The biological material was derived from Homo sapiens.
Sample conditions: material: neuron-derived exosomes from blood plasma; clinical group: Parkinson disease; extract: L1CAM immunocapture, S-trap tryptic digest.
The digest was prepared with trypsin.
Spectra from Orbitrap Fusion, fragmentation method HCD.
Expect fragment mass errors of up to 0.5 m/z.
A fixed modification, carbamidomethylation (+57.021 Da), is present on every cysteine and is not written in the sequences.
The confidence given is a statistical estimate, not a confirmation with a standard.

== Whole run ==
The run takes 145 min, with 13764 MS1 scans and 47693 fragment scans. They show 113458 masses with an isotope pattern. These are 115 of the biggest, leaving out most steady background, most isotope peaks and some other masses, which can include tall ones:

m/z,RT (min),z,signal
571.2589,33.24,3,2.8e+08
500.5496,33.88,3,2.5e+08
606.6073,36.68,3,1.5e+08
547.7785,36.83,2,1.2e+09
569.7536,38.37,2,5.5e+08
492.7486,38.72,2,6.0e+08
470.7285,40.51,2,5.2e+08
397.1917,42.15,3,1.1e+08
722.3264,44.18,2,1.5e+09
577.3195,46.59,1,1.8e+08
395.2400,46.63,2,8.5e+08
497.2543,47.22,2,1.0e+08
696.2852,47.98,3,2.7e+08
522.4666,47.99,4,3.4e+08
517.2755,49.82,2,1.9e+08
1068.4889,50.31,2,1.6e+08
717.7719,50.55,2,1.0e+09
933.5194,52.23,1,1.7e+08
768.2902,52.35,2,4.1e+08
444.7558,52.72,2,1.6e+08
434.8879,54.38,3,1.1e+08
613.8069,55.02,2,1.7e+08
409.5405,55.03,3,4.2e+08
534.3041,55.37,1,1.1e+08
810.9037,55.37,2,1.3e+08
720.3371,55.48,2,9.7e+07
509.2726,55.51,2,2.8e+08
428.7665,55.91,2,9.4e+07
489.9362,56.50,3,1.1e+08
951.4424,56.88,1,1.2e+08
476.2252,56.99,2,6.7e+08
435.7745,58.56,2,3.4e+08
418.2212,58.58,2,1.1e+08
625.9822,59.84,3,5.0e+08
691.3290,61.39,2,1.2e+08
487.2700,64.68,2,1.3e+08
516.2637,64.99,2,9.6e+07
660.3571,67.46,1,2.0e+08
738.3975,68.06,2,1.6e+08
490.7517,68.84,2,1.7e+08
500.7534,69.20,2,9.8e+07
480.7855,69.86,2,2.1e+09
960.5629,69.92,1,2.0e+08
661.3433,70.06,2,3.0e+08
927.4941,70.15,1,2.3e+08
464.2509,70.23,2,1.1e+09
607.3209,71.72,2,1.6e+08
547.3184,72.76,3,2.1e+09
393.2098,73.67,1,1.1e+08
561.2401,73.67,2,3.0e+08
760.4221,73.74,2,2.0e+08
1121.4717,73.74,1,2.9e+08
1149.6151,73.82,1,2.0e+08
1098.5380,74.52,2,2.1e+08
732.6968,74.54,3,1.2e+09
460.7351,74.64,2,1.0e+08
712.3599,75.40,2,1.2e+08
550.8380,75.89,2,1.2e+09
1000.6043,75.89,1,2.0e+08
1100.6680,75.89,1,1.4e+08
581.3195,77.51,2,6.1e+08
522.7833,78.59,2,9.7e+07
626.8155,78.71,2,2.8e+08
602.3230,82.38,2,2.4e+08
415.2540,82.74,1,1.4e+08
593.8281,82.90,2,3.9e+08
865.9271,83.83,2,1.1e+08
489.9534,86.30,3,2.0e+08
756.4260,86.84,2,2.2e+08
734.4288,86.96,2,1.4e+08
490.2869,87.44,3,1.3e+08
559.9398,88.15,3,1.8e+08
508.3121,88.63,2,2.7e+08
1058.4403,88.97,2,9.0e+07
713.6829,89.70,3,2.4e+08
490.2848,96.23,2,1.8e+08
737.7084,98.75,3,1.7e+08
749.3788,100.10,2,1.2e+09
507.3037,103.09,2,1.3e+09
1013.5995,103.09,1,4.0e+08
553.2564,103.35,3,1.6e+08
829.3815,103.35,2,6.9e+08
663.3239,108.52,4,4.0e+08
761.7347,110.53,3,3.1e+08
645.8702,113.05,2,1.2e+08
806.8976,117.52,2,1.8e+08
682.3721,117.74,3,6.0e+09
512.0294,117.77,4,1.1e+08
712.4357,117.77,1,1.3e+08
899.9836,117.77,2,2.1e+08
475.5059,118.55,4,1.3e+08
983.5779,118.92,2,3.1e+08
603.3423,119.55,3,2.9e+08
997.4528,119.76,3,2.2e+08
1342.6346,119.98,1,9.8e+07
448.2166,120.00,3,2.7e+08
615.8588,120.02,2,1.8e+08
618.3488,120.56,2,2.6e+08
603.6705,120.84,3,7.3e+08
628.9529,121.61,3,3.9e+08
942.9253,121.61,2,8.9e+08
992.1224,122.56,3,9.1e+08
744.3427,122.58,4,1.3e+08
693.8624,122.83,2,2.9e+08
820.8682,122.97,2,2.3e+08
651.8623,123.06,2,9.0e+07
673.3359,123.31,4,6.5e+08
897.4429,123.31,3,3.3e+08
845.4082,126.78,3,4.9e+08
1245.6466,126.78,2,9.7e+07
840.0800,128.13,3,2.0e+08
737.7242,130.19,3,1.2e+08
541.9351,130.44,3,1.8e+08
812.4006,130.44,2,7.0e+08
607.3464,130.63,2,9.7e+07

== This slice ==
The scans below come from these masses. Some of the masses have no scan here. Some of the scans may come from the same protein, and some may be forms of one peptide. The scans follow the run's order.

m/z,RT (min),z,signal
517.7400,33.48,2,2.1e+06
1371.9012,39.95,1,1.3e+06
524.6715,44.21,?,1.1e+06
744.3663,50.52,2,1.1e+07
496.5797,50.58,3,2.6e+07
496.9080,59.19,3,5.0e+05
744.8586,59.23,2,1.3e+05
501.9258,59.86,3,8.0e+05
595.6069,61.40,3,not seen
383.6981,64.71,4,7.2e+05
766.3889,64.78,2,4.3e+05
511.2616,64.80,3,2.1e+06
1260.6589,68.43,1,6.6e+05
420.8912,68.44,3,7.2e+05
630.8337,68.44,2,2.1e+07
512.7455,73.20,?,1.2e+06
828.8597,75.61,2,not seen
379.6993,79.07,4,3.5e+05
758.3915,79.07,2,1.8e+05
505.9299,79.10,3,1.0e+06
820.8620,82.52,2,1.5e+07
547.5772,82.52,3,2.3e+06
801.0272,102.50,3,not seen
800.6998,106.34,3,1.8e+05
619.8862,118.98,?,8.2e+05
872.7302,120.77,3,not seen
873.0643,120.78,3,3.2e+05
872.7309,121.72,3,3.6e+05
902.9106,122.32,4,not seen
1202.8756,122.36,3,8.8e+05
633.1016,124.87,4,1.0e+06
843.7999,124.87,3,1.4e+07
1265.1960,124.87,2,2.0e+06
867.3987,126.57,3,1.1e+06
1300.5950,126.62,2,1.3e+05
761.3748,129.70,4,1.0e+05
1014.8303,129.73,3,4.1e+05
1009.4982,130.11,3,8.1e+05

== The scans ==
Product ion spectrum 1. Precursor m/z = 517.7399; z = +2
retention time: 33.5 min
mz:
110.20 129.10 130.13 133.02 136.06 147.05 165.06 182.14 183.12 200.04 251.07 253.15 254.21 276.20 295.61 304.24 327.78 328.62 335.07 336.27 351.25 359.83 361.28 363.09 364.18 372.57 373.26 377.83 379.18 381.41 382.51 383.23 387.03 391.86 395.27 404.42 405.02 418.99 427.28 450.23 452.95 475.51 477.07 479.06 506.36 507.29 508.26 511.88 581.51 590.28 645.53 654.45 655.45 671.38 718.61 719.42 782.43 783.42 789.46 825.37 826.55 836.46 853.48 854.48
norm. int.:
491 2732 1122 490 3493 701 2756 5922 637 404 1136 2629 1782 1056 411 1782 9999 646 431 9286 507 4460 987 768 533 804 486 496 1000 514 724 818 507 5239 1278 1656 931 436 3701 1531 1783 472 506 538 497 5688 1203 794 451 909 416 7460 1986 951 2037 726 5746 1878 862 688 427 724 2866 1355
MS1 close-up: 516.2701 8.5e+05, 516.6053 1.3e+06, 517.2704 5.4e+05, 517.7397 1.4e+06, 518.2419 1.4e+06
Fragment ions: imm Y 136.06, y1-NH3 165.06, y1 182.14, b2 251.07, y2 253.15, b6(2+) 327.78, a3 351.25, b3-H2O 361.28, b3 379.18, b7(2+) 391.86, b8(2+) 427.28, b4 450.23, b5 507.29, b5 iso1 508.26, b6 654.45, b6 iso1 655.45, b7 782.43, b7 iso1 783.42, b8-NH3 836.46, b8 853.48, b8 iso1 854.48
Rank 1: HLQAGM[+15.9949]QAY [99%]

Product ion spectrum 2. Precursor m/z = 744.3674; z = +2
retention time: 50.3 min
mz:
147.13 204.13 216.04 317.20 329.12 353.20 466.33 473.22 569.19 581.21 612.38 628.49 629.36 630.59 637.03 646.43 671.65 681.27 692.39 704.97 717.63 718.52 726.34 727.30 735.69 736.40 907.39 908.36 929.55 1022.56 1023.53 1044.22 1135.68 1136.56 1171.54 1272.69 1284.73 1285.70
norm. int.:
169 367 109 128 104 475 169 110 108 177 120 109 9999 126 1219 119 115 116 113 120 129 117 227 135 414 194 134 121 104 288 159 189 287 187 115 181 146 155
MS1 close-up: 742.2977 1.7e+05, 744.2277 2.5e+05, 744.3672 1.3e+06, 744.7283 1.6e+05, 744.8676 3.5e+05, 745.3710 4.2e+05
Fragment ions: y1 147.13, y2 204.13, b3 353.20, y6-NH3 629.36, y11(2+) 637.03, parent-H2O(2+) 735.69, y9 1022.56, y9 iso1 1023.53, y10 1135.68, y10 iso1 1136.56, b10 1171.54
Rank 1: SQHLDNFSNQIGK [99%]

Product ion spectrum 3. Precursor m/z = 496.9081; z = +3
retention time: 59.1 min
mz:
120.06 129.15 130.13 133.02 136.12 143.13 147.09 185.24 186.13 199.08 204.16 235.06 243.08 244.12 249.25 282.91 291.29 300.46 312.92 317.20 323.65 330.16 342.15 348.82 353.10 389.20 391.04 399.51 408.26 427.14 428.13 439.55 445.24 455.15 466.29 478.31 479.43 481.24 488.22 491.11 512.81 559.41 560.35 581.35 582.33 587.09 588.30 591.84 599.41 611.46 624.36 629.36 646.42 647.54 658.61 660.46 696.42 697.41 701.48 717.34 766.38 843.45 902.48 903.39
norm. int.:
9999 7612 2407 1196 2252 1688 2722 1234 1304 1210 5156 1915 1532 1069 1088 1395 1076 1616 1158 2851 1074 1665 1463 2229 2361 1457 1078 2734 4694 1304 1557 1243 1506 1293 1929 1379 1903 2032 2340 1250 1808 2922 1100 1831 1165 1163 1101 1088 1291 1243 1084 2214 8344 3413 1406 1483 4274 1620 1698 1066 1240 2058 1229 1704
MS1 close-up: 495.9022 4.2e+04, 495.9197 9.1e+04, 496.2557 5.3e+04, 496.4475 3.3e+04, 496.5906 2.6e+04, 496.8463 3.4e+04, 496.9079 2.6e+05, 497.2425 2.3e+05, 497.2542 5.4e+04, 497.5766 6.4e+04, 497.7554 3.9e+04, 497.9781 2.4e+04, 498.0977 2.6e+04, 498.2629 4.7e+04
Fragment ions: imm F 120.06, y1-H2O 129.15, y1 147.09, y2-H2O 186.13, b2-NH3 199.08, y2 204.16, b5(2+) 291.29, y3 317.20, y6(2+) 323.65, b6(2+) 348.82, y4 445.24, b4 466.29, parent-H2O(3+) 491.11, y5 559.41, y5 iso1 560.35, b5 581.35, b10(2+) 587.09, y6 646.42, y6 iso1 647.54, b6 696.42, b6 iso1 697.41, y12(2+) 701.48, b7 843.45
Rank 1: SQHLDN[+0.9840]FSNQIGK [95%]

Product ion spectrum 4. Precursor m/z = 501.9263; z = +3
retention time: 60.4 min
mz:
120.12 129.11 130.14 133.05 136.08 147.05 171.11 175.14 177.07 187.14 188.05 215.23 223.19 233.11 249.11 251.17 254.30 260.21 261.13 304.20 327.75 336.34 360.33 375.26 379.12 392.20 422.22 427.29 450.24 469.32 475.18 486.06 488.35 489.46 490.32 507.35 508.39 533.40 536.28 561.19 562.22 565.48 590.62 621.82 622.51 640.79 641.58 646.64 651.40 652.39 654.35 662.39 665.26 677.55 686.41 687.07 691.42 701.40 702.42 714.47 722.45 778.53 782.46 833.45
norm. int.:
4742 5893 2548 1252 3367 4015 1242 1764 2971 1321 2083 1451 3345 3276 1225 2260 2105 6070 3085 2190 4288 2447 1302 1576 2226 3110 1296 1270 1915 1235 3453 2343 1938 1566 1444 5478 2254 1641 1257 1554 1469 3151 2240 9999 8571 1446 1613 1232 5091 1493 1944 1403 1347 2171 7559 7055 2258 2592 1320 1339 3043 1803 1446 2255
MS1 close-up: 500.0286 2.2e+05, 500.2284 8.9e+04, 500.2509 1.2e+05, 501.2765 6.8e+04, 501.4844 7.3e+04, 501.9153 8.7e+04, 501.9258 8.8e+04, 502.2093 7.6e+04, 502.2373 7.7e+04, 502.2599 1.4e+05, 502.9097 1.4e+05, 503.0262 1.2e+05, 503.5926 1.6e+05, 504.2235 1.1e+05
Compared with scan 1, this peptide measures about 469.29 Da heavier. The peaks in common include that scan's b2, b4, b5, b6, b6(2+), b7 and b8(2+). Moved by the same mass: scan 1's y1 to 651.40 (y5 here), y2 to 722.45 (y6 here).
Fragment ions: y1-H2O 129.11, imm Y 136.08, y1 147.05, a2 223.19, b2 251.17, b5(2+) 254.30, y2 260.21, b6(2+) 327.75, y3 375.26, b8(2+) 427.29, b4 450.24, y4 488.35, b5 507.35, b5 iso1 508.39, b10(2+) 565.48, y5 651.40, y5 iso1 652.39, b6 654.35, y6 722.45, b7 782.46, y7-NH3 833.45
Rank 1: HLQAGM[+15.9949]QAYIDIK [99%]

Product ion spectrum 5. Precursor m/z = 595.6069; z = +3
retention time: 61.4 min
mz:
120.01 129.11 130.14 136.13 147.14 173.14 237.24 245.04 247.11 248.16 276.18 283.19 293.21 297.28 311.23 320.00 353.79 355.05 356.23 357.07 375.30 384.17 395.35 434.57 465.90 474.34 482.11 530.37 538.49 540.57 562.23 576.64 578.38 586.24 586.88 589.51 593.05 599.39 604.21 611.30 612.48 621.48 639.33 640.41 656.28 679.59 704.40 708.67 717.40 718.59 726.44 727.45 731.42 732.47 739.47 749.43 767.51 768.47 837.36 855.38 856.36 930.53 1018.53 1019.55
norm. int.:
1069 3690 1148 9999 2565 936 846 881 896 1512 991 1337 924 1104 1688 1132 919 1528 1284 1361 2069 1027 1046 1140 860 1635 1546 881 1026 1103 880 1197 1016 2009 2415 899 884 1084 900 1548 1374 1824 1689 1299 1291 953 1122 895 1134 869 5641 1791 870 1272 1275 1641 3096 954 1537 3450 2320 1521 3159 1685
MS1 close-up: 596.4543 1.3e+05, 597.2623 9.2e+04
Fragment ions: imm F 120.01, y1-H2O 129.11, imm Y 136.13, y1 147.14, y2 248.16, b3 375.30, b6(2+) 384.17, y3 395.35, b7(2+) 465.90, y4 482.11, b8(2+) 530.37, b4 538.49, y5 611.30, b5 639.33, y6 726.44, y6 iso1 727.45, b6-H2O 749.43, b6 767.51, b6 iso1 768.47, y7 855.38, y7 iso1 856.36, b7 930.53, y8 1018.53, y8 iso1 1019.55
Rank 1: KVM[+15.9949]YTQYEDESFTK [99%]

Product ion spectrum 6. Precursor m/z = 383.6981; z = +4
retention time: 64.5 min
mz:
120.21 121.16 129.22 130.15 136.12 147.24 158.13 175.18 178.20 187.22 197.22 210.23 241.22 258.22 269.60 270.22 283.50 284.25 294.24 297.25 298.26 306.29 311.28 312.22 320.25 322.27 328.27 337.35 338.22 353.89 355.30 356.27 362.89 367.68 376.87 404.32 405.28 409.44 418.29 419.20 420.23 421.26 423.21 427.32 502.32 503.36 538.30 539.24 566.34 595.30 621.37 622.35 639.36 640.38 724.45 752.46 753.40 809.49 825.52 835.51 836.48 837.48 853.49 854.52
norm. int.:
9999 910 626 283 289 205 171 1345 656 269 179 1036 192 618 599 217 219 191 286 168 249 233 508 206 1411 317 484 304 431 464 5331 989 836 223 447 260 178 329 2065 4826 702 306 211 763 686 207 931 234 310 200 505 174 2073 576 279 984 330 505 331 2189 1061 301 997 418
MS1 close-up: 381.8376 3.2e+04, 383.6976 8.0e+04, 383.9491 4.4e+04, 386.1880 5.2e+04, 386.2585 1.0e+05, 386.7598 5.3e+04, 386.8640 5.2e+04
Fragment ions: imm F 120.21, a1 129.22, y1 175.18, y3(2+) 210.23, b2 294.24, b5(2+) 320.25, y2 322.27, b6(2+) 376.87, b7-H2O(2+) 418.29, y3 419.20, y3 iso1 420.23, b3 423.21, b7(2+) 427.32, b4 538.30, b4 iso1 539.24, y4 566.34, b5-H2O 621.37, b5 639.36, b5 iso1 640.38, b6 752.46, b6 iso1 753.40, b7-H2O 835.51, b7-H2O iso1 836.48, b7 853.49, b7 iso1 854.52
Rank 1: RHEDTLTLFPM[+15.9949]R [99%]

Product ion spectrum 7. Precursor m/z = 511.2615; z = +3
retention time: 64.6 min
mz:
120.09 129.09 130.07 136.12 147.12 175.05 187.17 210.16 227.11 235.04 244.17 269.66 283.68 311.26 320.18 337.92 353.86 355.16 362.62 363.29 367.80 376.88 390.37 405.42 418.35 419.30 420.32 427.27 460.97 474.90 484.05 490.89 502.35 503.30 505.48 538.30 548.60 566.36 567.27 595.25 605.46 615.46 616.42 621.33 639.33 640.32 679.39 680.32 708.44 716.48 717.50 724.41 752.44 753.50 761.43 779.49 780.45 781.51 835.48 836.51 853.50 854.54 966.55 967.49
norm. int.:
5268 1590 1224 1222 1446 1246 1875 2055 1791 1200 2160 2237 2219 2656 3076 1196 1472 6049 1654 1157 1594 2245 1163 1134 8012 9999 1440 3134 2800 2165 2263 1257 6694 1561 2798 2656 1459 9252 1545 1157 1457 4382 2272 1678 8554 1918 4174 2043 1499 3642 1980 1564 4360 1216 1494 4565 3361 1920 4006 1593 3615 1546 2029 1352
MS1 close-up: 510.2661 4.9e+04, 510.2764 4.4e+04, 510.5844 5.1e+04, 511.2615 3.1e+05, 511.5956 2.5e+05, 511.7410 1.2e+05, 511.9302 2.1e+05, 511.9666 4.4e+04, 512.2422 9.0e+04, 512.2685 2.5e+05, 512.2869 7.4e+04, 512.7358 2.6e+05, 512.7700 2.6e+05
Same neutral mass as scan 6, in a different charge state and at about the same time. Shared peaks include scan 6's b6, b6(2+), b7, b7(2+), y1, y3, y3(2+) and y4.
Fragment ions: imm F 120.09, a1 129.09, y1 175.05, y3(2+) 210.16, b4(2+) 269.66, y4(2+) 283.68, b5(2+) 320.18, b6-H2O(2+) 367.80, b6(2+) 376.88, b7-H2O(2+) 418.35, y3 419.30, y3 iso1 420.32, b7(2+) 427.27, b8-H2O(2+) 474.90, b8(2+) 484.05, parent-H2O(3+) 505.48, b4 538.30, y4 566.36, y4 iso1 567.27, b5-H2O 621.33, b5 639.33, b5 iso1 640.32, y5 679.39, y5 iso1 680.32, b6 752.44, b6 iso1 753.50, b7-H2O 835.48, b7-H2O iso1 836.51, b7 853.50, b7 iso1 854.54, b8 966.55, b8 iso1 967.49
Rank 1: RHEDTLTLFPM[+15.9949]R [99%]

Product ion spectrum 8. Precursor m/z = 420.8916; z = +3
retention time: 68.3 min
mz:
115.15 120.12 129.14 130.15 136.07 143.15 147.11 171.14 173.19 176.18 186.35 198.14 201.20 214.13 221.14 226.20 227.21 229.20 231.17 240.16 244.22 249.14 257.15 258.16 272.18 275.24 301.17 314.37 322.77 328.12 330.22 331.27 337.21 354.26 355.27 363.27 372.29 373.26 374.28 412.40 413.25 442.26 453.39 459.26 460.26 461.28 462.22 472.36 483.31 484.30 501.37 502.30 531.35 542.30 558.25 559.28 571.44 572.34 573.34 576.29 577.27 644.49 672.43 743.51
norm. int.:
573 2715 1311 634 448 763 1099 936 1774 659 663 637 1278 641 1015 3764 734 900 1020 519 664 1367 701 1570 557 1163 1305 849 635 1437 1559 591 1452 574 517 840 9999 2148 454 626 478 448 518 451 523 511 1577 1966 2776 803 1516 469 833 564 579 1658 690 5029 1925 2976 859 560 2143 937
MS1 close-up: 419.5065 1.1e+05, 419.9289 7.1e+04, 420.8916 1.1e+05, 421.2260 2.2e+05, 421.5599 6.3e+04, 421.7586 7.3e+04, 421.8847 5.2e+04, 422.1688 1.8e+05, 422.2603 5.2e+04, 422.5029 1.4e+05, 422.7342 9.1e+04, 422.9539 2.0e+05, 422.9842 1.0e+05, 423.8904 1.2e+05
Fragment ions: imm F 120.12, y1-H2O 129.14, y1 147.11, a2 221.14, b2-H2O 231.17, b2 249.14, y2-H2O 257.15, y2-NH3 258.16, y2 275.24, b3-H2O 330.22, y3-H2O 354.26, y3 372.29, y3 iso1 373.26, b4 462.22, y4-H2O 483.31, y4 501.37, y4 iso1 502.30, y5 572.34, y5 iso1 573.34, b5 576.29, b5 iso1 577.27
Rank 1: FTVNNLAEPQK [99%]

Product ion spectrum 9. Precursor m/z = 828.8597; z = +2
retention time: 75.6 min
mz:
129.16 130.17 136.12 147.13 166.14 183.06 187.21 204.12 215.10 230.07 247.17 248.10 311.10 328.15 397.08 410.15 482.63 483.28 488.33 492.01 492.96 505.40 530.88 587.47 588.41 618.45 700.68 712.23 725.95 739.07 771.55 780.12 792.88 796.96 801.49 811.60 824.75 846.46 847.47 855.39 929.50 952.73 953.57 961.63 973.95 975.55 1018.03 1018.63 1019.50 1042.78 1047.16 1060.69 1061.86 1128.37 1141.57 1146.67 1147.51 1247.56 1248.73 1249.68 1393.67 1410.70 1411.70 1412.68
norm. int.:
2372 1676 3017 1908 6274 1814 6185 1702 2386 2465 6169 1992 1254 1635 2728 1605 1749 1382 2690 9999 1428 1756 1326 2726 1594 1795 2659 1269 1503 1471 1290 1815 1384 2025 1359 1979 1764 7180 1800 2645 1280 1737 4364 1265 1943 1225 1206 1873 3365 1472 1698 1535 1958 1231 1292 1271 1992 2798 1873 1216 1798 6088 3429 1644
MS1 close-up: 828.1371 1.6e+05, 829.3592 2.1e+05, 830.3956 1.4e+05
Relative to scan 5, the neutral mass is about 128.09 Da lighter. Shared peaks include that scan's y1 and y7. Shifted by that mass: scan 5's b3 to 247.17 (b2 here), b4 to 410.15 (b3 here).
Fragment ions: y1-H2O 129.16, imm Y 136.12, y1 147.13, y2-H2O or b2-NH3 230.07, b2 247.17, b3 410.15, a4 483.28, y7 855.39, a9 1147.51, y10 1247.56, y10 iso1 1248.73, y11 1410.70, y11 iso1 1411.70
Rank 1: VM[+15.9949]YTQYEDESFTK [99%]

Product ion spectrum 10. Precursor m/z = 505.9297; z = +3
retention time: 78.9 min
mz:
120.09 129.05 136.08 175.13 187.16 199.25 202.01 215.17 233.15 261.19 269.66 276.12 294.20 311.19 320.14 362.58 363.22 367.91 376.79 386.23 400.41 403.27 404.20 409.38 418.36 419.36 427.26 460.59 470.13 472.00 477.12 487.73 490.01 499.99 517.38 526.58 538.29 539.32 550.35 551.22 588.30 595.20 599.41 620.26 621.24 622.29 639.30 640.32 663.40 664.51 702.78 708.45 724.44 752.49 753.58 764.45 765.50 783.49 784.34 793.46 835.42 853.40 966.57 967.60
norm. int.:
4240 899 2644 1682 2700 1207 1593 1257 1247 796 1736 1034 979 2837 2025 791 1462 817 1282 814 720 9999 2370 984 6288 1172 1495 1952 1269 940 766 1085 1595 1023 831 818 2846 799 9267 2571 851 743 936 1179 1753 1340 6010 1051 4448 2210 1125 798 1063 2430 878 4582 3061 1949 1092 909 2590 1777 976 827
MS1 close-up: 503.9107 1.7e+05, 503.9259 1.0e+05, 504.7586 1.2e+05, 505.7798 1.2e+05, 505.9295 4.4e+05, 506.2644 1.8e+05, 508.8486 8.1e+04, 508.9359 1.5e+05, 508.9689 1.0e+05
Relative to scan 7, the neutral mass is about 16.00 Da lighter. The peaks in common include scan 7's b5, b5(2+), b6, b6(2+), b7, b7(2+), b8 and y1. Moved by the same mass: that scan's y3 to 403.27, y4 to 550.35, y5 to 663.40.
Fragment ions: imm F 120.09, a1 129.05, y1 175.13, b4(2+) 269.66, b2 294.20, b5(2+) 320.14, b6-H2O(2+) 367.91, b6(2+) 376.79, y3-NH3 386.23, y3 403.27, y3 iso1 404.20, b7-H2O(2+) 418.36, b7(2+) 427.26, y8(2+) 490.01, parent-H2O(3+) 499.99, b4 538.29, b4 iso1 539.32, y4 550.35, y4 iso1 551.22, b5 639.30, b5 iso1 640.32, y5 663.40, y5 iso1 664.51, b6 752.49, b6 iso1 753.58, y6 764.45, b7-H2O 835.42, b7 853.40, b8 966.57
Rank 1: RHEDTLTLFPMR [99%]

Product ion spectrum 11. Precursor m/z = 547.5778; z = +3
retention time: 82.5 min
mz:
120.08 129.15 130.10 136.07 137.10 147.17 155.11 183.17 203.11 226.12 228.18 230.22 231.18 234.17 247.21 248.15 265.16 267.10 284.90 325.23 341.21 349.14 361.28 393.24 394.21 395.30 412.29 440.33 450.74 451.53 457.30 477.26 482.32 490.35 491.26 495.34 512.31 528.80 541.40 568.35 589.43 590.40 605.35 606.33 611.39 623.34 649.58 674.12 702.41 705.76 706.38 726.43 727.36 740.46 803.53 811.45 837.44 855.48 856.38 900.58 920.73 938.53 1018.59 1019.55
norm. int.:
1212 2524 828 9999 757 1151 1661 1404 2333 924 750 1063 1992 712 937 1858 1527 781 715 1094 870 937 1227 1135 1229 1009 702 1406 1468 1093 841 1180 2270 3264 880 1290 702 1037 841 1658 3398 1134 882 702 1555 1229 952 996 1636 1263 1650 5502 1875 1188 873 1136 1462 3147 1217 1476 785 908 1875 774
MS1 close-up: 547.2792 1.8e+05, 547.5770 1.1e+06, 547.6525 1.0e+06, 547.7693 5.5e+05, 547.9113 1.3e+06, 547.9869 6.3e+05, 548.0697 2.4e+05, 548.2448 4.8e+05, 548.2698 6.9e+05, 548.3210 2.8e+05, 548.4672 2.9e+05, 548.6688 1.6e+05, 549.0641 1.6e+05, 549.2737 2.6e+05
Compared with scan 9, this peptide measures about 15.99 Da lighter. Recurring here: that scan's y1 and y7. Shifted by that mass: scan 9's b2 to 231.18.
Fragment ions: imm F 120.08, y1-H2O 129.15, imm Y 136.07, y1 147.17, a2 203.11, y2-H2O 230.22, b2 231.18, y2 248.15, y3 395.30, b4-H2O 477.26, y4 482.32, b4 495.34, b5-H2O 605.35, y5 611.39, b5 623.34, y6 726.43, y6 iso1 727.36, y7-H2O 837.44, y7 855.48, y7 iso1 856.38, y8 1018.59, y8 iso1 1019.55
Rank 1: VMYTQYEDESFTK [99%]

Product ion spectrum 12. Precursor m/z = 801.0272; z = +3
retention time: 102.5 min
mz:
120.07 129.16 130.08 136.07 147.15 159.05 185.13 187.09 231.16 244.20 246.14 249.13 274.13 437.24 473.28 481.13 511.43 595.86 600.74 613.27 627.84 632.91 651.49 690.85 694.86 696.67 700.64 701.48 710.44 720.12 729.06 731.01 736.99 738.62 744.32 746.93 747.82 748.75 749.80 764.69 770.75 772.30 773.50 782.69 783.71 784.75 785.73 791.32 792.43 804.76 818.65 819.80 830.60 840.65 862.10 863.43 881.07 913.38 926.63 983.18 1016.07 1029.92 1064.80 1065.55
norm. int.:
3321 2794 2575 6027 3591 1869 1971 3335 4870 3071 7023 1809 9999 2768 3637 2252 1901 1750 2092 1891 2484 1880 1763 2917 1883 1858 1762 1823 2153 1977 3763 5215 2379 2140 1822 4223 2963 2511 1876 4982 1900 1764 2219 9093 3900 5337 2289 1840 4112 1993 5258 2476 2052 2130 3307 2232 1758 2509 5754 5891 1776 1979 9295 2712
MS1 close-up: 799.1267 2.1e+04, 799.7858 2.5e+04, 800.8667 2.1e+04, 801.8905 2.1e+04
Fragment ions: imm F 120.07, y1-H2O 129.16, imm Y 136.07, y1 147.15, imm W 159.05, y2 or a2 246.14, b2 274.13, b3 437.24, b10(2+) 632.91, y11(2+) 690.85, y6 701.48, y18(3+) 772.30, y13(2+) 804.76, y7 830.60, y14(2+) 862.10, y15(2+) 926.63, y16(2+) 983.18, y17(2+) 1064.80
Rank 1: SWYLEDNIN[+0.9840]KFCENPDEVK [60%]; alternatively SWYLEDN[+0.9840]INKFCENPDEVK [35%]
The doubt is over which residue is modified.

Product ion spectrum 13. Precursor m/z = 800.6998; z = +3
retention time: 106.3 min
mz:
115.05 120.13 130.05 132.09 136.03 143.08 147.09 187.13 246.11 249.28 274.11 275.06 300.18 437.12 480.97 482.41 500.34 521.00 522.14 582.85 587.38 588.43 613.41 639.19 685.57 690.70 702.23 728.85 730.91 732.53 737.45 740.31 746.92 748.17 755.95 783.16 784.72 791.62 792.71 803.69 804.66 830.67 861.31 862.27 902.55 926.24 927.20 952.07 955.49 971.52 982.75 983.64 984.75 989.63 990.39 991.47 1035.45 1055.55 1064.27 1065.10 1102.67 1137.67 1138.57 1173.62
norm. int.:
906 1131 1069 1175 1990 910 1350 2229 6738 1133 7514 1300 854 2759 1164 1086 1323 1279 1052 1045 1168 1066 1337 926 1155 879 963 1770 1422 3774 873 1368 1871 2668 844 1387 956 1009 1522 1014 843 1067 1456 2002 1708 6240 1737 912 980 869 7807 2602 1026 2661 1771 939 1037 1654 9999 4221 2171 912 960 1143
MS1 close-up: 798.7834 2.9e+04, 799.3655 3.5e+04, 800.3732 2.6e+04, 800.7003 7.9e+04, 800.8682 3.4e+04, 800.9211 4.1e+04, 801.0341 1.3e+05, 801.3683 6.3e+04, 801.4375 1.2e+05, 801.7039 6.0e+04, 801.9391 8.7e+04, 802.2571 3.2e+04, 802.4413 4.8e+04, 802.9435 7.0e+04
Fragment ions: imm F 120.13, y1-NH3 130.05, imm Y 136.03, y1 147.09, y2 or a2 246.11, b2 274.11, b3 437.12, y5 587.38, y11(2+) 690.70, y12(2+) 746.92, y14(2+) 861.31, y15(2+) 926.24, y16(2+) 982.75, y17(2+) 1064.27
Rank 1: SWYLEDNINKFCENPDEVK [99%]

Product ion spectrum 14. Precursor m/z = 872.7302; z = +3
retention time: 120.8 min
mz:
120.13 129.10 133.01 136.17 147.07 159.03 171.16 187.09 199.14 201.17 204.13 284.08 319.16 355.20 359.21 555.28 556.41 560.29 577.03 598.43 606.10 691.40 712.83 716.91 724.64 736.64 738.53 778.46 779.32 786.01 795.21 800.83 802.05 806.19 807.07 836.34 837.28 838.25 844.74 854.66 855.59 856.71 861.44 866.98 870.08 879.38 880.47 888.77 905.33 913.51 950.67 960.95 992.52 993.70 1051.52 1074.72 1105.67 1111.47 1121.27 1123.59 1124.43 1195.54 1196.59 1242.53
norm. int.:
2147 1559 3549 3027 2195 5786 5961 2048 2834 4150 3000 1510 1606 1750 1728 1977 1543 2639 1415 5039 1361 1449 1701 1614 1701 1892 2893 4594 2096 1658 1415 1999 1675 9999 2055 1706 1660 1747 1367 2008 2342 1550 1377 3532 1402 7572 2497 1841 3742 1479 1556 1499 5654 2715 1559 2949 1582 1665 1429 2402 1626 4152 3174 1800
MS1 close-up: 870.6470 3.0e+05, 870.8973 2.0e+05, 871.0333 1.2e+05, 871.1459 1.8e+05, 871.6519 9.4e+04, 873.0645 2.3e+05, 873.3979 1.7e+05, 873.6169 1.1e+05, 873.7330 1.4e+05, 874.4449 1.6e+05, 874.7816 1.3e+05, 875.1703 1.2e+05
Fragment ions: imm W 159.03, b2 187.09, b4-H2O 355.20, y3 359.21, b6-H2O 555.28, y5 560.29, y6 691.40, b14-H2O(2+) 738.53, y7 778.46, y7 iso1 779.32, y8-H2O 861.44, parent-H2O(3+) 866.98, y8 879.38, y8 iso1 880.47, y9 992.52, y9 iso1 993.70, y10 1123.59, y10 iso1 1124.43
Rank 1: GESVTVTM[+15.9949]DNVGTWMLTSMNSSPR [80%]; alternatively GESVTVTMDNVGTWM[+15.9949]LTSMNSSPR [10%]
The doubt is over which residue is modified.

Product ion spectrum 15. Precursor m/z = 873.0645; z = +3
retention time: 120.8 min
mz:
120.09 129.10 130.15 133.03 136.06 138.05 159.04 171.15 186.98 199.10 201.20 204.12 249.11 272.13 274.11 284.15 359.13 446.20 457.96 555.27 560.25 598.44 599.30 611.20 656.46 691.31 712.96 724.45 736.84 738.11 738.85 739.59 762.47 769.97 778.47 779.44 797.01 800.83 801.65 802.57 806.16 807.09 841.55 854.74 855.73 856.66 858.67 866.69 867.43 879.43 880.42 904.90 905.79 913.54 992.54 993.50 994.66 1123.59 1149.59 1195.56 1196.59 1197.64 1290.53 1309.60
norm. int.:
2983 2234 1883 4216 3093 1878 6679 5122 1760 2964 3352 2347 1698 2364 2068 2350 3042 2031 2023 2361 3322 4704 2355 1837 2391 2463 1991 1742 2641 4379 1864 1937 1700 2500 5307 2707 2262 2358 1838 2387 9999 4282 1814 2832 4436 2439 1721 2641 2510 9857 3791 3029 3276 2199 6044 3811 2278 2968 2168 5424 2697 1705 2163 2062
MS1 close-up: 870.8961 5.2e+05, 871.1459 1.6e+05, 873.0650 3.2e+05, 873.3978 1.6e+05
Fragment ions: imm W 159.04, y2 272.13, b3 274.11, y3 359.13, y4 446.20, b6-H2O 555.27, y5 560.25, y6 691.31, y7 778.47, y7 iso1 779.44, y8 879.43, y8 iso1 880.42, y9 992.54, y9 iso1 993.50, y10 1123.59, b11 1149.59, y11 1309.60
Rank 1: GESVTVTM[+15.9949]DNVGTWMLTSMNSSPR via the M+1 peak [95%]

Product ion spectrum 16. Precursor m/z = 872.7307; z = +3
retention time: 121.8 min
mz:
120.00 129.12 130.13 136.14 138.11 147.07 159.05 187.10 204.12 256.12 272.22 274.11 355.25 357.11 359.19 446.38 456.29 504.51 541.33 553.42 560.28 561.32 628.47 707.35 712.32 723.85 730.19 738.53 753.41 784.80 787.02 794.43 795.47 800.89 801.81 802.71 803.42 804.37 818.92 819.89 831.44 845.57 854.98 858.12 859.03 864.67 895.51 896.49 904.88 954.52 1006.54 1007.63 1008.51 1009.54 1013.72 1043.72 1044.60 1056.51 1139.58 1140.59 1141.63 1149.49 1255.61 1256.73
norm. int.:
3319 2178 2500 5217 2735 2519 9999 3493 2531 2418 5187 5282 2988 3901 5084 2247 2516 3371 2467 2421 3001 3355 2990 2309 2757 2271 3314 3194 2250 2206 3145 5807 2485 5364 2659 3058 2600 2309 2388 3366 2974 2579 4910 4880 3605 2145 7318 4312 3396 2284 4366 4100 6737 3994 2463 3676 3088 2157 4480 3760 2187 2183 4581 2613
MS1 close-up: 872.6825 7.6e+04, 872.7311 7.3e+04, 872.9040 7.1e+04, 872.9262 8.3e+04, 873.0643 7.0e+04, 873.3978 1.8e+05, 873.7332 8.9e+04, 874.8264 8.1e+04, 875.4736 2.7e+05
Fragment ions: imm W 159.05, b2 187.10, b3-H2O 256.12, y2 272.22, b3 274.11, b4-H2O 355.25, y3 359.19, y4 446.38, b5-H2O 456.29, y5 560.28, y6 707.35, y7 794.43, y7 iso1 795.47, y8 895.51, y8 iso1 896.49, y9 1008.51, y9 iso1 1009.54, y18-H2O(2+) 1013.72, y10 1139.58, y10 iso1 1140.59
Rank 1: GESVTVTMDNVGTWMLTSM[+15.9949]NSSPR [90%]

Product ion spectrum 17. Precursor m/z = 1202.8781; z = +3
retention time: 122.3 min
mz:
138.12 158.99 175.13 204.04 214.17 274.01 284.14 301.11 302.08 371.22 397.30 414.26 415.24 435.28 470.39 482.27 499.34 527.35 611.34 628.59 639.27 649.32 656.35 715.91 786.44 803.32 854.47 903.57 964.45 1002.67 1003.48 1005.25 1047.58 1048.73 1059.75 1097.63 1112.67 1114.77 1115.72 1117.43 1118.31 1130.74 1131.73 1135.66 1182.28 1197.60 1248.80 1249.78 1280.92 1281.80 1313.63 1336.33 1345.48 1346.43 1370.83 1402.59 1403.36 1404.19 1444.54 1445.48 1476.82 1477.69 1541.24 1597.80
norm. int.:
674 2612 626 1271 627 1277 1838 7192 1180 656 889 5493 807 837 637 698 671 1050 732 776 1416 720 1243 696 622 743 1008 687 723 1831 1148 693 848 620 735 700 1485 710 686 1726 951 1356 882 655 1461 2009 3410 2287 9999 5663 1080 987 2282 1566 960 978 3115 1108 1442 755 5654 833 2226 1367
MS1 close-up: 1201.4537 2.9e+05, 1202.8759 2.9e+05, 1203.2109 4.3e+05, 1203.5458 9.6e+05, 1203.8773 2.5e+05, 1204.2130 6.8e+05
Fragment ions: imm W 158.99, y1 175.13, b2-NH3 284.14, b2 301.11, b3-NH3 397.30, b3 414.26, b3 iso1 415.24, y3 435.28, a4 499.34, b4 527.35, b5-NH3 or y15-H2O(3+) 639.27, y5 649.32, b5 656.35, y11(2+) 715.91, b6-NH3 786.44, b6 803.32, y21(3+) 854.47, y16(2+) 1002.67, b8 1047.58, b8 iso1 1048.73, y18(2+) 1117.43, y21(2+) 1280.92, y22-H2O(2+) 1336.33, y22(2+) 1345.48, y23(2+) 1402.59
Rank 1: WNILEFDEPTENDAQCLTRPYYSDVDIM[+15.9949]R [99%]

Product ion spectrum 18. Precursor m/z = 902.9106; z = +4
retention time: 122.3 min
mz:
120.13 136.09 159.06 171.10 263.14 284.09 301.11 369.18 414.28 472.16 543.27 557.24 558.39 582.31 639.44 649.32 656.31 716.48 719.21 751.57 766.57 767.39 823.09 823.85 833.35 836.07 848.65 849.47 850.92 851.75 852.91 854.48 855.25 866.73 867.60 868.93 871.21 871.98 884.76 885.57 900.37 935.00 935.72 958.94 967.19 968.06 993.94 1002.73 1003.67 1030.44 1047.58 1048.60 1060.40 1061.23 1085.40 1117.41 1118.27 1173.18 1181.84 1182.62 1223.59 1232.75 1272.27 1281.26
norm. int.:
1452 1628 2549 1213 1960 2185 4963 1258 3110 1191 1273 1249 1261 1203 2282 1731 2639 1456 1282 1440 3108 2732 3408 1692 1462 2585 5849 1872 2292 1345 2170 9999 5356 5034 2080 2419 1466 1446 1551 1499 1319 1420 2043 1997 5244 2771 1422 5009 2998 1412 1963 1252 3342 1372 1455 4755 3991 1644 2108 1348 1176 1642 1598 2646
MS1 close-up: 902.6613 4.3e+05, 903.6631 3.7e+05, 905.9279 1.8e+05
Fragment ions: imm F 120.13, imm Y 136.09, imm W 159.06, b2-NH3 284.09, b2 301.11, b3 414.28, y5 649.32, b5 656.31, y12(2+) 766.57, y13(2+) 823.09, y7-H2O 833.35, y21(3+) 854.48, b7-H2O 900.37, y23(3+) 935.72, y15(2+) 967.19, y16(2+) 1002.73, b8-NH3 1030.44, b8 1047.58, b8 iso1 1048.60, y17(2+) 1060.40, y18(2+) 1117.41, y19(2+) 1181.84
Rank 1: WNILEFDEPTENDAQCLTRPYYSDVDIM[+15.9949]R via the M+2 peak [45%]; alternatively WNILEFDEPTEN[+0.9840]DAQCLTRPYYSDVDIM[+15.9949]R via the M+1 peak [25%]; alternatively WNILEFDEPTENDAQ[+0.9840]CLTRPYYSDVDIM[+15.9949]R via the M+1 peak [25%]
The extra dalton could be deamidation or an isotope peak.

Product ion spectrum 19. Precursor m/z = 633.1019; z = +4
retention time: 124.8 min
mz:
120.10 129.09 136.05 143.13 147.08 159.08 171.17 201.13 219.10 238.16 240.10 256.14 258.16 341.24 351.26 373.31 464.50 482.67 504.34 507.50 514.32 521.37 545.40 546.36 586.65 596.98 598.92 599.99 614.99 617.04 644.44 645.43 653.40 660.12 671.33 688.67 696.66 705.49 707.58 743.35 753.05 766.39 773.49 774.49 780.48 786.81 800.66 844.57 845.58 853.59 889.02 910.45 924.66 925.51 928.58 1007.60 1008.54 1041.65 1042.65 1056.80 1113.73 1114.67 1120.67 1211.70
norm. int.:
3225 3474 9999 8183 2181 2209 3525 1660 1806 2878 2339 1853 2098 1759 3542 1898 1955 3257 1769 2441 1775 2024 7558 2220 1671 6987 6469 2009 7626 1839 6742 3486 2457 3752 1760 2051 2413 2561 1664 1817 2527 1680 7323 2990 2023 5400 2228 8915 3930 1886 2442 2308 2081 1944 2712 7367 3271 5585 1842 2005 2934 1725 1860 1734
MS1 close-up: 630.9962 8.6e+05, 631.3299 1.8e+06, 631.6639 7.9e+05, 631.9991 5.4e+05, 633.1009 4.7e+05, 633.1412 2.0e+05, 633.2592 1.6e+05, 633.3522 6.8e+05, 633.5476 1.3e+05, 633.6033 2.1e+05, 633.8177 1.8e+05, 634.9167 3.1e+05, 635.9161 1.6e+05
Fragment ions: imm Y 136.05, y1 147.08, b2-H2O 240.10, b2 258.16, y3 373.31, y9(2+) 504.34, b10(2+) 521.37, y5 545.40, y5 iso1 546.36, y6 644.44, y6 iso1 645.43, b6-H2O 653.40, y12(2+) 660.12, b6 671.33, y13(2+) 688.67, b14-H2O(2+) 696.66, b14(2+) 705.49, b15-H2O(2+) 753.05, b7-H2O 766.39, y7 773.49, y7 iso1 774.49, y8 844.57, y8 iso1 845.58, b8-H2O 853.59, b9-H2O 910.45, b9 928.58, y9 1007.60, y9 iso1 1008.54, b10 1041.65, b10 iso1 1042.65, y10 1120.67, b12 1211.70
Rank 1: EKPQSTISGLLGPTLYAEVGDIIK [99%]

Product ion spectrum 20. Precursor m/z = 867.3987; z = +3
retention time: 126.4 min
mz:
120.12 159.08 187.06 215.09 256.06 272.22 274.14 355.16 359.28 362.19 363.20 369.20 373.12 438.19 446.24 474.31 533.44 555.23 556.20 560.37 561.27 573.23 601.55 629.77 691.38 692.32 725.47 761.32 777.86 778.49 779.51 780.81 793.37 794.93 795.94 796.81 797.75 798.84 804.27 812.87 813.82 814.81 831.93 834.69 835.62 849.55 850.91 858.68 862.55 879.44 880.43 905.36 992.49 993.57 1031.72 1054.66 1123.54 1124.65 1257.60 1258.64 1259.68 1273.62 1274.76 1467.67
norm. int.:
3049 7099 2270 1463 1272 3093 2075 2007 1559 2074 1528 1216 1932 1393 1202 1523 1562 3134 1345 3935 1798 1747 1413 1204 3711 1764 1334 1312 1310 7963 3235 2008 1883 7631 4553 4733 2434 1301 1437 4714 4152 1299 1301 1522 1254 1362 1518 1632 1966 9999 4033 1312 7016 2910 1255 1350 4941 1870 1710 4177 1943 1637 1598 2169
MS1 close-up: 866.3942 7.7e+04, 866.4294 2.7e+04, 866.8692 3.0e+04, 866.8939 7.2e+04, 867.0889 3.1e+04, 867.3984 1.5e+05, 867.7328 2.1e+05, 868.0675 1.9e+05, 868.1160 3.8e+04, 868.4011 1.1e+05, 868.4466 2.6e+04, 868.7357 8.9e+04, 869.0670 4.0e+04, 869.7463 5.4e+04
Against scan 16, the neutral mass is about 16.00 Da lighter. Recurring here: scan 16's b2, b3, y2, y3, y4 and y5. Moved by the same mass: that scan's y6 to 691.38, y7 to 778.49, y8 to 879.44, y9 to 992.49, y10 to 1123.54.
Fragment ions: imm W 159.08, b2 187.06, b3-H2O 256.06, y2 272.22, b3 274.14, b4-H2O 355.16, y3 359.28, b4 373.12, y4 446.24, b5 474.31, b6-H2O 555.23, b6-H2O iso1 556.20, y5 560.37, y5 iso1 561.27, b6 573.23, y6 691.38, y6 iso1 692.32, y13-H2O(2+) 725.47, y7-NH3 761.32, y7 778.49, y7 iso1 779.51, y15-H2O(2+) 831.93, y8 879.44, y8 iso1 880.43, y9 992.49, y9 iso1 993.57, y10 1123.54, y10 iso1 1124.65, b13-H2O 1273.62, b13-H2O iso1 1274.76, y13 1467.67
Rank 1: GESVTVTMDNVGTWMLTSMNSSPR [99%]

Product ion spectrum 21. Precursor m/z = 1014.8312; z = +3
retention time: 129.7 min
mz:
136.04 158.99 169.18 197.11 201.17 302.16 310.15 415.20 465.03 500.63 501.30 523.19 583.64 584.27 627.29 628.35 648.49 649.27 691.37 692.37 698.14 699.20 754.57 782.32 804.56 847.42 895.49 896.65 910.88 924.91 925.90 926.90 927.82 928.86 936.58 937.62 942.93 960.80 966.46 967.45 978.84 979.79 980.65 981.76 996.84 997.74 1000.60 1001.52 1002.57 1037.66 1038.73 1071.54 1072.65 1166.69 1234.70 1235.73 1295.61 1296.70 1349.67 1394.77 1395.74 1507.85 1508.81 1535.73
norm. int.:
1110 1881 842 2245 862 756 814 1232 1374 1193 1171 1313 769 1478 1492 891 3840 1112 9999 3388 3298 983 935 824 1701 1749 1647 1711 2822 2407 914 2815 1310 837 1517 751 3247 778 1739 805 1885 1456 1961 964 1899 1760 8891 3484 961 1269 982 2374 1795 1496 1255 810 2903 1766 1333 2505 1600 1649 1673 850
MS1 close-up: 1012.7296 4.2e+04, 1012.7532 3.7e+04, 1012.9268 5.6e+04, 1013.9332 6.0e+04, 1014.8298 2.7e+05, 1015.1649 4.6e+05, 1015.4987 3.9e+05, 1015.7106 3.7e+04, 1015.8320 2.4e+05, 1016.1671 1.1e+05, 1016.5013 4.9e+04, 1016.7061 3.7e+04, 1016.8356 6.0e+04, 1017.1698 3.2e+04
Fragment ions: imm Y 136.04, imm W 158.99, y4 523.19, b9(2+) 583.64, b10(2+) 648.49, y6 691.37, y6 iso1 692.37, b11(2+) 698.14, b12(2+) 754.57, b5 782.32, y7 804.56, b13(2+) 847.42, b6 895.49, b7 966.46, b7 iso1 967.45, y9 1000.60, y9 iso1 1001.52, b8 1037.66, b8 iso1 1038.73, y10 1071.54, y10 iso1 1072.65, b9 1166.69, y11 1234.70, y11 iso1 1235.73, b10 1295.61, b10 iso1 1296.70, y12 1349.67, b11 1394.77, b11 iso1 1395.74, b12 1507.85, b12 iso1 1508.81, y13 1535.73
Rank 1: RWEYFIAAEEVIWDYAPVIPANM[+15.9949]DK [99%]

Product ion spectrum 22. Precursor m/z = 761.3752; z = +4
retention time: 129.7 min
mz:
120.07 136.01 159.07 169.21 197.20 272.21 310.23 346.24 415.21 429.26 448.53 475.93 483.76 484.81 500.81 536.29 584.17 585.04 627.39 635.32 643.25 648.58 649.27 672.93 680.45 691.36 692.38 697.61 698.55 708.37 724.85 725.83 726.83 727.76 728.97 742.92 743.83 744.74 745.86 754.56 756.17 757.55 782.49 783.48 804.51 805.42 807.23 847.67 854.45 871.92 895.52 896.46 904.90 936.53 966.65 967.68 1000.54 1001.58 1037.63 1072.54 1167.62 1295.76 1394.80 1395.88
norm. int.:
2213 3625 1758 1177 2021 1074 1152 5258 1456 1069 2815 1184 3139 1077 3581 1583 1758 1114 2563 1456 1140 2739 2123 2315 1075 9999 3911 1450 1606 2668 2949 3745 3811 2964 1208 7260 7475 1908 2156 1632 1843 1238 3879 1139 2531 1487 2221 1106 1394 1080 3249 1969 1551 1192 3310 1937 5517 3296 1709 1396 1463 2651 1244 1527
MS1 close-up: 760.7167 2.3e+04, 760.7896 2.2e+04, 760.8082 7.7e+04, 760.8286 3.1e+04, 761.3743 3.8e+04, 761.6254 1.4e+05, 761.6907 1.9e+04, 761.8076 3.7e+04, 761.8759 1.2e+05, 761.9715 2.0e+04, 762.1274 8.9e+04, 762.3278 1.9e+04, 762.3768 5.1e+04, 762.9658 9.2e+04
Same neutral mass as scan 21, in a different charge state and at about the same time. Recurring here: scan 21's b8, b10, b10(2+), b11, b13(2+), y6, y7 and y9.
Fragment ions: imm F 120.07, imm Y 136.01, imm W 159.07, y6(2+) 346.24, b6(2+) 448.53, b7(2+) 483.76, y9(2+) 500.81, b9(2+) 584.17, b4 635.32, b10(2+) 648.58, y6 691.36, y6 iso1 692.38, b12(2+) or a5 754.56, b5 782.49, b5 iso1 783.48, y7 804.51, y7 iso1 805.42, b13(2+) 847.67, b6 895.52, b6 iso1 896.46, b14(2+) 904.90, b7 966.65, b7 iso1 967.68, y9 1000.54, y9 iso1 1001.58, b8 1037.63, b10 1295.76, b11 1394.80
Rank 1: RWEYFIAAEEVIWDYAPVIPANM[+15.9949]DK [99%]

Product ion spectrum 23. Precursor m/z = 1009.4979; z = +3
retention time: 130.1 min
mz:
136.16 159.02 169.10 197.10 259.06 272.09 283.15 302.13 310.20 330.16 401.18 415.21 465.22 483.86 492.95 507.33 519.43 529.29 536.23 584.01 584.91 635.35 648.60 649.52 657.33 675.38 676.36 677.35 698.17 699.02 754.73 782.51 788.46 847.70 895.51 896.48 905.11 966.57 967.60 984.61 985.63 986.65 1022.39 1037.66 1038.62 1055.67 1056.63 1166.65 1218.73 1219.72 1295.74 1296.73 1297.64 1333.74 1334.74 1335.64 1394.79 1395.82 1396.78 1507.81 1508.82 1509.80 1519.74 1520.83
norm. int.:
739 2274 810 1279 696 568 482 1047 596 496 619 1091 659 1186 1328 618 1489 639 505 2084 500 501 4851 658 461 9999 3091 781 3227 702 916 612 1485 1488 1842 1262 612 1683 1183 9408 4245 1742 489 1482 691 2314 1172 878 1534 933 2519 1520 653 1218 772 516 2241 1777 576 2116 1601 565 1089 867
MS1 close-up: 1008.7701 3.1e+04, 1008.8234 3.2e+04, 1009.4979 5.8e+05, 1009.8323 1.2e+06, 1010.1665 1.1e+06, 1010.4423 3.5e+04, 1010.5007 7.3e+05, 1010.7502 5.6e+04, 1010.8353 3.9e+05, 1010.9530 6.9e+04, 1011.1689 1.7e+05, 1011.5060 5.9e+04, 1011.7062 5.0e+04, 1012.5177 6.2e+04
Against scan 22, the neutral mass is about 16.00 Da lighter. Recurring here: scan 22's b7, b7(2+), b9(2+), b10, b10(2+), b11, b13(2+) and b14(2+). Moved by the same mass, divided by the ion's charge: scan 22's y6 to 675.38, y7 to 788.46, y9 to 984.61, y9(2+) to 492.95.
Fragment ions: imm Y 136.16, y3(2+) 197.10, b7(2+) 483.86, y9(2+) 492.95, y4 507.33, b8(2+) 519.43, b9(2+) 584.01, b4 635.35, b10(2+) 648.60, y6-H2O 657.33, y6 675.38, y6 iso1 676.36, b11(2+) 698.17, b12(2+) 754.73, b5 782.51, y7 788.46, b13(2+) 847.70, b6 895.51, b6 iso1 896.48, b14(2+) 905.11, b7 966.57, y9 984.61, y9 iso1 985.63, b8 or y10-H2O 1037.66, y10 1055.67, y10 iso1 1056.63, b9 1166.65, y11 1218.73, y11 iso1 1219.72, b10 1295.74, b10 iso1 1296.73, y12 1333.74, y12 iso1 1334.74, b11 1394.79, b11 iso1 1395.82, b12 1507.81, b12 iso1 1508.82, y13 1519.74, y13 iso1 1520.83
Rank 1: RWEYFIAAEEVIWDYAPVIPANMDK [99%]

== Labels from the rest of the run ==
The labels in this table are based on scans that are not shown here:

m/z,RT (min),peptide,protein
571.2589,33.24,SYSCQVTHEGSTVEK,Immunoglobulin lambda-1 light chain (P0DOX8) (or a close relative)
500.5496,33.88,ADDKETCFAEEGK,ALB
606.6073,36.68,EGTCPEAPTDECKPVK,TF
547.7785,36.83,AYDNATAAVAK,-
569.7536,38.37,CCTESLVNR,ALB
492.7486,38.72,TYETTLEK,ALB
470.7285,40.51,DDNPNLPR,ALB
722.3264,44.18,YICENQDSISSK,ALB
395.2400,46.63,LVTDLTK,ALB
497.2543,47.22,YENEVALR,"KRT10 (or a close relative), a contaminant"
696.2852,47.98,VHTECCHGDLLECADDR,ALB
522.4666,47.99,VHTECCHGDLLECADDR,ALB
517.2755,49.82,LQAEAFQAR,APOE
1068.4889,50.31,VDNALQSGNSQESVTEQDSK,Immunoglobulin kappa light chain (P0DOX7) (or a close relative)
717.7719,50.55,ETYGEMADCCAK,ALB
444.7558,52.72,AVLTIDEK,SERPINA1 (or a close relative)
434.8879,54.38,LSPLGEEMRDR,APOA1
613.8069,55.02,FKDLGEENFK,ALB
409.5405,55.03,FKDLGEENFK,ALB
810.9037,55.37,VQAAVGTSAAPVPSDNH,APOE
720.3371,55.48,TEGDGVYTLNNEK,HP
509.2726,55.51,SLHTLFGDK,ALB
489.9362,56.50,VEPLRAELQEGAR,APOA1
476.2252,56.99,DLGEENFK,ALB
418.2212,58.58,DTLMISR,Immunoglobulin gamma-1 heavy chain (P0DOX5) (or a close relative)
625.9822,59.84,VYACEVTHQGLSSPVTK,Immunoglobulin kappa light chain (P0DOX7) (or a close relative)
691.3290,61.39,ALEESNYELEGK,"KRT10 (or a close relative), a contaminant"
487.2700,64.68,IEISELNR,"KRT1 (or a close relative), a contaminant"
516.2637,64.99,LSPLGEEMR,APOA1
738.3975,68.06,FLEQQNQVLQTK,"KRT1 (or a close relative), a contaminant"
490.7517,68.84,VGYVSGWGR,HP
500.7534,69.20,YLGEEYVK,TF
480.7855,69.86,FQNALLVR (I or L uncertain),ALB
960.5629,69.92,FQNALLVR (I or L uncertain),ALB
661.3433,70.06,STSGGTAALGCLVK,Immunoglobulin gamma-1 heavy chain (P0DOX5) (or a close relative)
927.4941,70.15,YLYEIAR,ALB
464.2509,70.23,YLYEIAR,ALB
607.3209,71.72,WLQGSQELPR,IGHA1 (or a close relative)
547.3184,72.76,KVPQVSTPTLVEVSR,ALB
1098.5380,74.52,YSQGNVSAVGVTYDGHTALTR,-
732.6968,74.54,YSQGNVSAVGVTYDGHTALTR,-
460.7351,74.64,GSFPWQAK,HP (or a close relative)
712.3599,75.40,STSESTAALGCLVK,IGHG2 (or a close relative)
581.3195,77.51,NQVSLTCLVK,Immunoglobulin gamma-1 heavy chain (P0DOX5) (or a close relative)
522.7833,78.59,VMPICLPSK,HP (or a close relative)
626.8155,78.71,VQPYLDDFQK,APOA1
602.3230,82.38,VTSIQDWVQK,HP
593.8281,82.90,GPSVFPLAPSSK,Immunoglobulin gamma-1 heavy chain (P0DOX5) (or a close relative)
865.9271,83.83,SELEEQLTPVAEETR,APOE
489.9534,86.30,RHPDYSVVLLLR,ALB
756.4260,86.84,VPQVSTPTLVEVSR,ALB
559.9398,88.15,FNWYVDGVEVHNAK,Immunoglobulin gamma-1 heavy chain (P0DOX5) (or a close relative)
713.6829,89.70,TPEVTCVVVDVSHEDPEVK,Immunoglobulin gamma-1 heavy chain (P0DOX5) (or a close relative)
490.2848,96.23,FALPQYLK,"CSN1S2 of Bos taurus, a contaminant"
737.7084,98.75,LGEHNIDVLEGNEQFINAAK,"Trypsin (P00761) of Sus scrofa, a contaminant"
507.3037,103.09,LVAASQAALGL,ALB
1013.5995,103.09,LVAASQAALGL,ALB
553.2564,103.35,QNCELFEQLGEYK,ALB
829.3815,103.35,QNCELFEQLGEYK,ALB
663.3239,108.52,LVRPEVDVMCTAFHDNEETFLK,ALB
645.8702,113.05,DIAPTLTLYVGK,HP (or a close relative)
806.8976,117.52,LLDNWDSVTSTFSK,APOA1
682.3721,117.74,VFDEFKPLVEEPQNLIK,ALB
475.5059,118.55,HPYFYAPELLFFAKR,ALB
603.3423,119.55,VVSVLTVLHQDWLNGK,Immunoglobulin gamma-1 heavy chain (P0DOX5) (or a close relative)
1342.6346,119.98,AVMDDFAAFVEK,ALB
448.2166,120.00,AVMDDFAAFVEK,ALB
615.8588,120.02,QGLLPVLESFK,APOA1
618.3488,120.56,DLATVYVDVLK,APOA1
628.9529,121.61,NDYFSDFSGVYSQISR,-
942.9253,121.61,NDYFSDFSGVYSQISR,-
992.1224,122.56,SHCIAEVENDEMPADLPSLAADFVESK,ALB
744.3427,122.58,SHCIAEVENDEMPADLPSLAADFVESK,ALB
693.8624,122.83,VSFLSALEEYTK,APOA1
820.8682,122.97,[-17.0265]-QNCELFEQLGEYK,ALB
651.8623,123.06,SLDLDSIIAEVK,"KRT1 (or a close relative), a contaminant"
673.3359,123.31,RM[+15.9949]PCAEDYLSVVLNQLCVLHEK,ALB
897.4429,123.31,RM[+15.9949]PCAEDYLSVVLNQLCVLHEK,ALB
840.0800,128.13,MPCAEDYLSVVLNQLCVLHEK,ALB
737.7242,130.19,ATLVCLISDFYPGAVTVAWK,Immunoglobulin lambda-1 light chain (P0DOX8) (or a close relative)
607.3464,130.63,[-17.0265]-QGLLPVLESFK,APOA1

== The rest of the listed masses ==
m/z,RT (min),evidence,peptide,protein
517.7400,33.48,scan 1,HLQAGM[+15.9949]QAY,F5
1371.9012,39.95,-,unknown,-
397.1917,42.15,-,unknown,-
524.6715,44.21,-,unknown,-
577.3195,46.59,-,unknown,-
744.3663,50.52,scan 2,SQHLDNFSNQIGK,F5
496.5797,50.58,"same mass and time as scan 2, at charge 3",SQHLDNFSNQIGK,F5
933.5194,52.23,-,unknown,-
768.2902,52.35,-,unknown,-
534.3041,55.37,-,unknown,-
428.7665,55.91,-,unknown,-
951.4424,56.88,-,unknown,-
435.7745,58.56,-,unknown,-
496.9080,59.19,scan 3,SQHLDN[+0.9840]FSNQIGK,F5
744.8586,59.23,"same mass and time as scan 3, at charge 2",SQHLDN[+0.9840]FSNQIGK,F5
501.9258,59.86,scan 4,HLQAGM[+15.9949]QAYIDIK,F5
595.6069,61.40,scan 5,KVM[+15.9949]YTQYEDESFTK,F5
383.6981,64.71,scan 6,RHEDTLTLFPM[+15.9949]R,F5
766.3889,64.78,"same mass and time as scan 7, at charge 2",RHEDTLTLFPM[+15.9949]R,F5
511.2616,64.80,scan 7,RHEDTLTLFPM[+15.9949]R,F5
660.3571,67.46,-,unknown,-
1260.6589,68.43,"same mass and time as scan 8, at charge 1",FTVNNLAEPQK,F5
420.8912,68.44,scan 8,FTVNNLAEPQK,F5
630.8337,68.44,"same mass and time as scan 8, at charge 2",FTVNNLAEPQK,F5
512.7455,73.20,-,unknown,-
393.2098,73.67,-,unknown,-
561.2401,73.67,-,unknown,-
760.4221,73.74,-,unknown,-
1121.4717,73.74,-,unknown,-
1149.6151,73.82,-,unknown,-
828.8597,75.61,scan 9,VM[+15.9949]YTQYEDESFTK,F5
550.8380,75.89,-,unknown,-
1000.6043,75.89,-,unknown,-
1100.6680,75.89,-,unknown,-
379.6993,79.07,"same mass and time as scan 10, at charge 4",RHEDTLTLFPMR,F5
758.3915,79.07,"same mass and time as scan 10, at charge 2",RHEDTLTLFPMR,F5
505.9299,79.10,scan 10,RHEDTLTLFPMR,F5
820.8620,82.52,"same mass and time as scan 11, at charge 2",VMYTQYEDESFTK,F5
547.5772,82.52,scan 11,VMYTQYEDESFTK,F5
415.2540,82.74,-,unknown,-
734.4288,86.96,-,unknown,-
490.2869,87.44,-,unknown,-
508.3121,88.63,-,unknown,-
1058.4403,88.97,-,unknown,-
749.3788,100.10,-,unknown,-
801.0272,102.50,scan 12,SWYLEDNIN[+0.9840]KFCENPDEVK (site uncertain),F5
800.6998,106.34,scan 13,SWYLEDNINKFCENPDEVK,F5
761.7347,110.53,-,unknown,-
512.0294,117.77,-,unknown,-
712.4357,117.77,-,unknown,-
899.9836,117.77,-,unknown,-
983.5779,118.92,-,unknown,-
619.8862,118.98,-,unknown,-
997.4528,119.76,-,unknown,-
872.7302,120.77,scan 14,GESVTVTM[+15.9949]DNVGTWMLTSMNSSPR (site uncertain),F5
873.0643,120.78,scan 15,GESVTVTM[+15.9949]DNVGTWMLTSMNSSPR via the M+1 peak,F5
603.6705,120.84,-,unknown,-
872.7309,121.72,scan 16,GESVTVTMDNVGTWMLTSM[+15.9949]NSSPR,F5
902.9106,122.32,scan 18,WNILEFDEPTENDAQCLTRPYYSDVDIM[+15.9949]R via the M+2 peak (uncertain),F5
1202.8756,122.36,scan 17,WNILEFDEPTENDAQCLTRPYYSDVDIM[+15.9949]R,F5
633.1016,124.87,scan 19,EKPQSTISGLLGPTLYAEVGDIIK,F5
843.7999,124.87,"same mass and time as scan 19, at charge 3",EKPQSTISGLLGPTLYAEVGDIIK,F5
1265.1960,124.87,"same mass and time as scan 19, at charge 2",EKPQSTISGLLGPTLYAEVGDIIK,F5
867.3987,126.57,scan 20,GESVTVTMDNVGTWMLTSMNSSPR,F5
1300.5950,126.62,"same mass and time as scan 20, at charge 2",GESVTVTMDNVGTWMLTSMNSSPR,F5
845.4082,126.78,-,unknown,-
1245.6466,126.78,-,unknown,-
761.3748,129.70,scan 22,RWEYFIAAEEVIWDYAPVIPANM[+15.9949]DK,F5
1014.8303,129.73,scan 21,RWEYFIAAEEVIWDYAPVIPANM[+15.9949]DK,F5
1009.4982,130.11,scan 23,RWEYFIAAEEVIWDYAPVIPANMDK,F5
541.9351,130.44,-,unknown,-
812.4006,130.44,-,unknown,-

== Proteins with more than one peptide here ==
- Scans 1, 2, 3, 4, 5, 6, 7, 8, 9, 10, 11, 12, 13, 14, 15, 16, 17, 18, 19, 20, 21, 22 and 23: 12 peptides of Coagulation factor V (F5, P12259). These scans cover residues 76-99, 315-327, 349-373, 377-389, 393-406, 485-513, 556-574, 636-671 and 786-796 of its 2224 residues.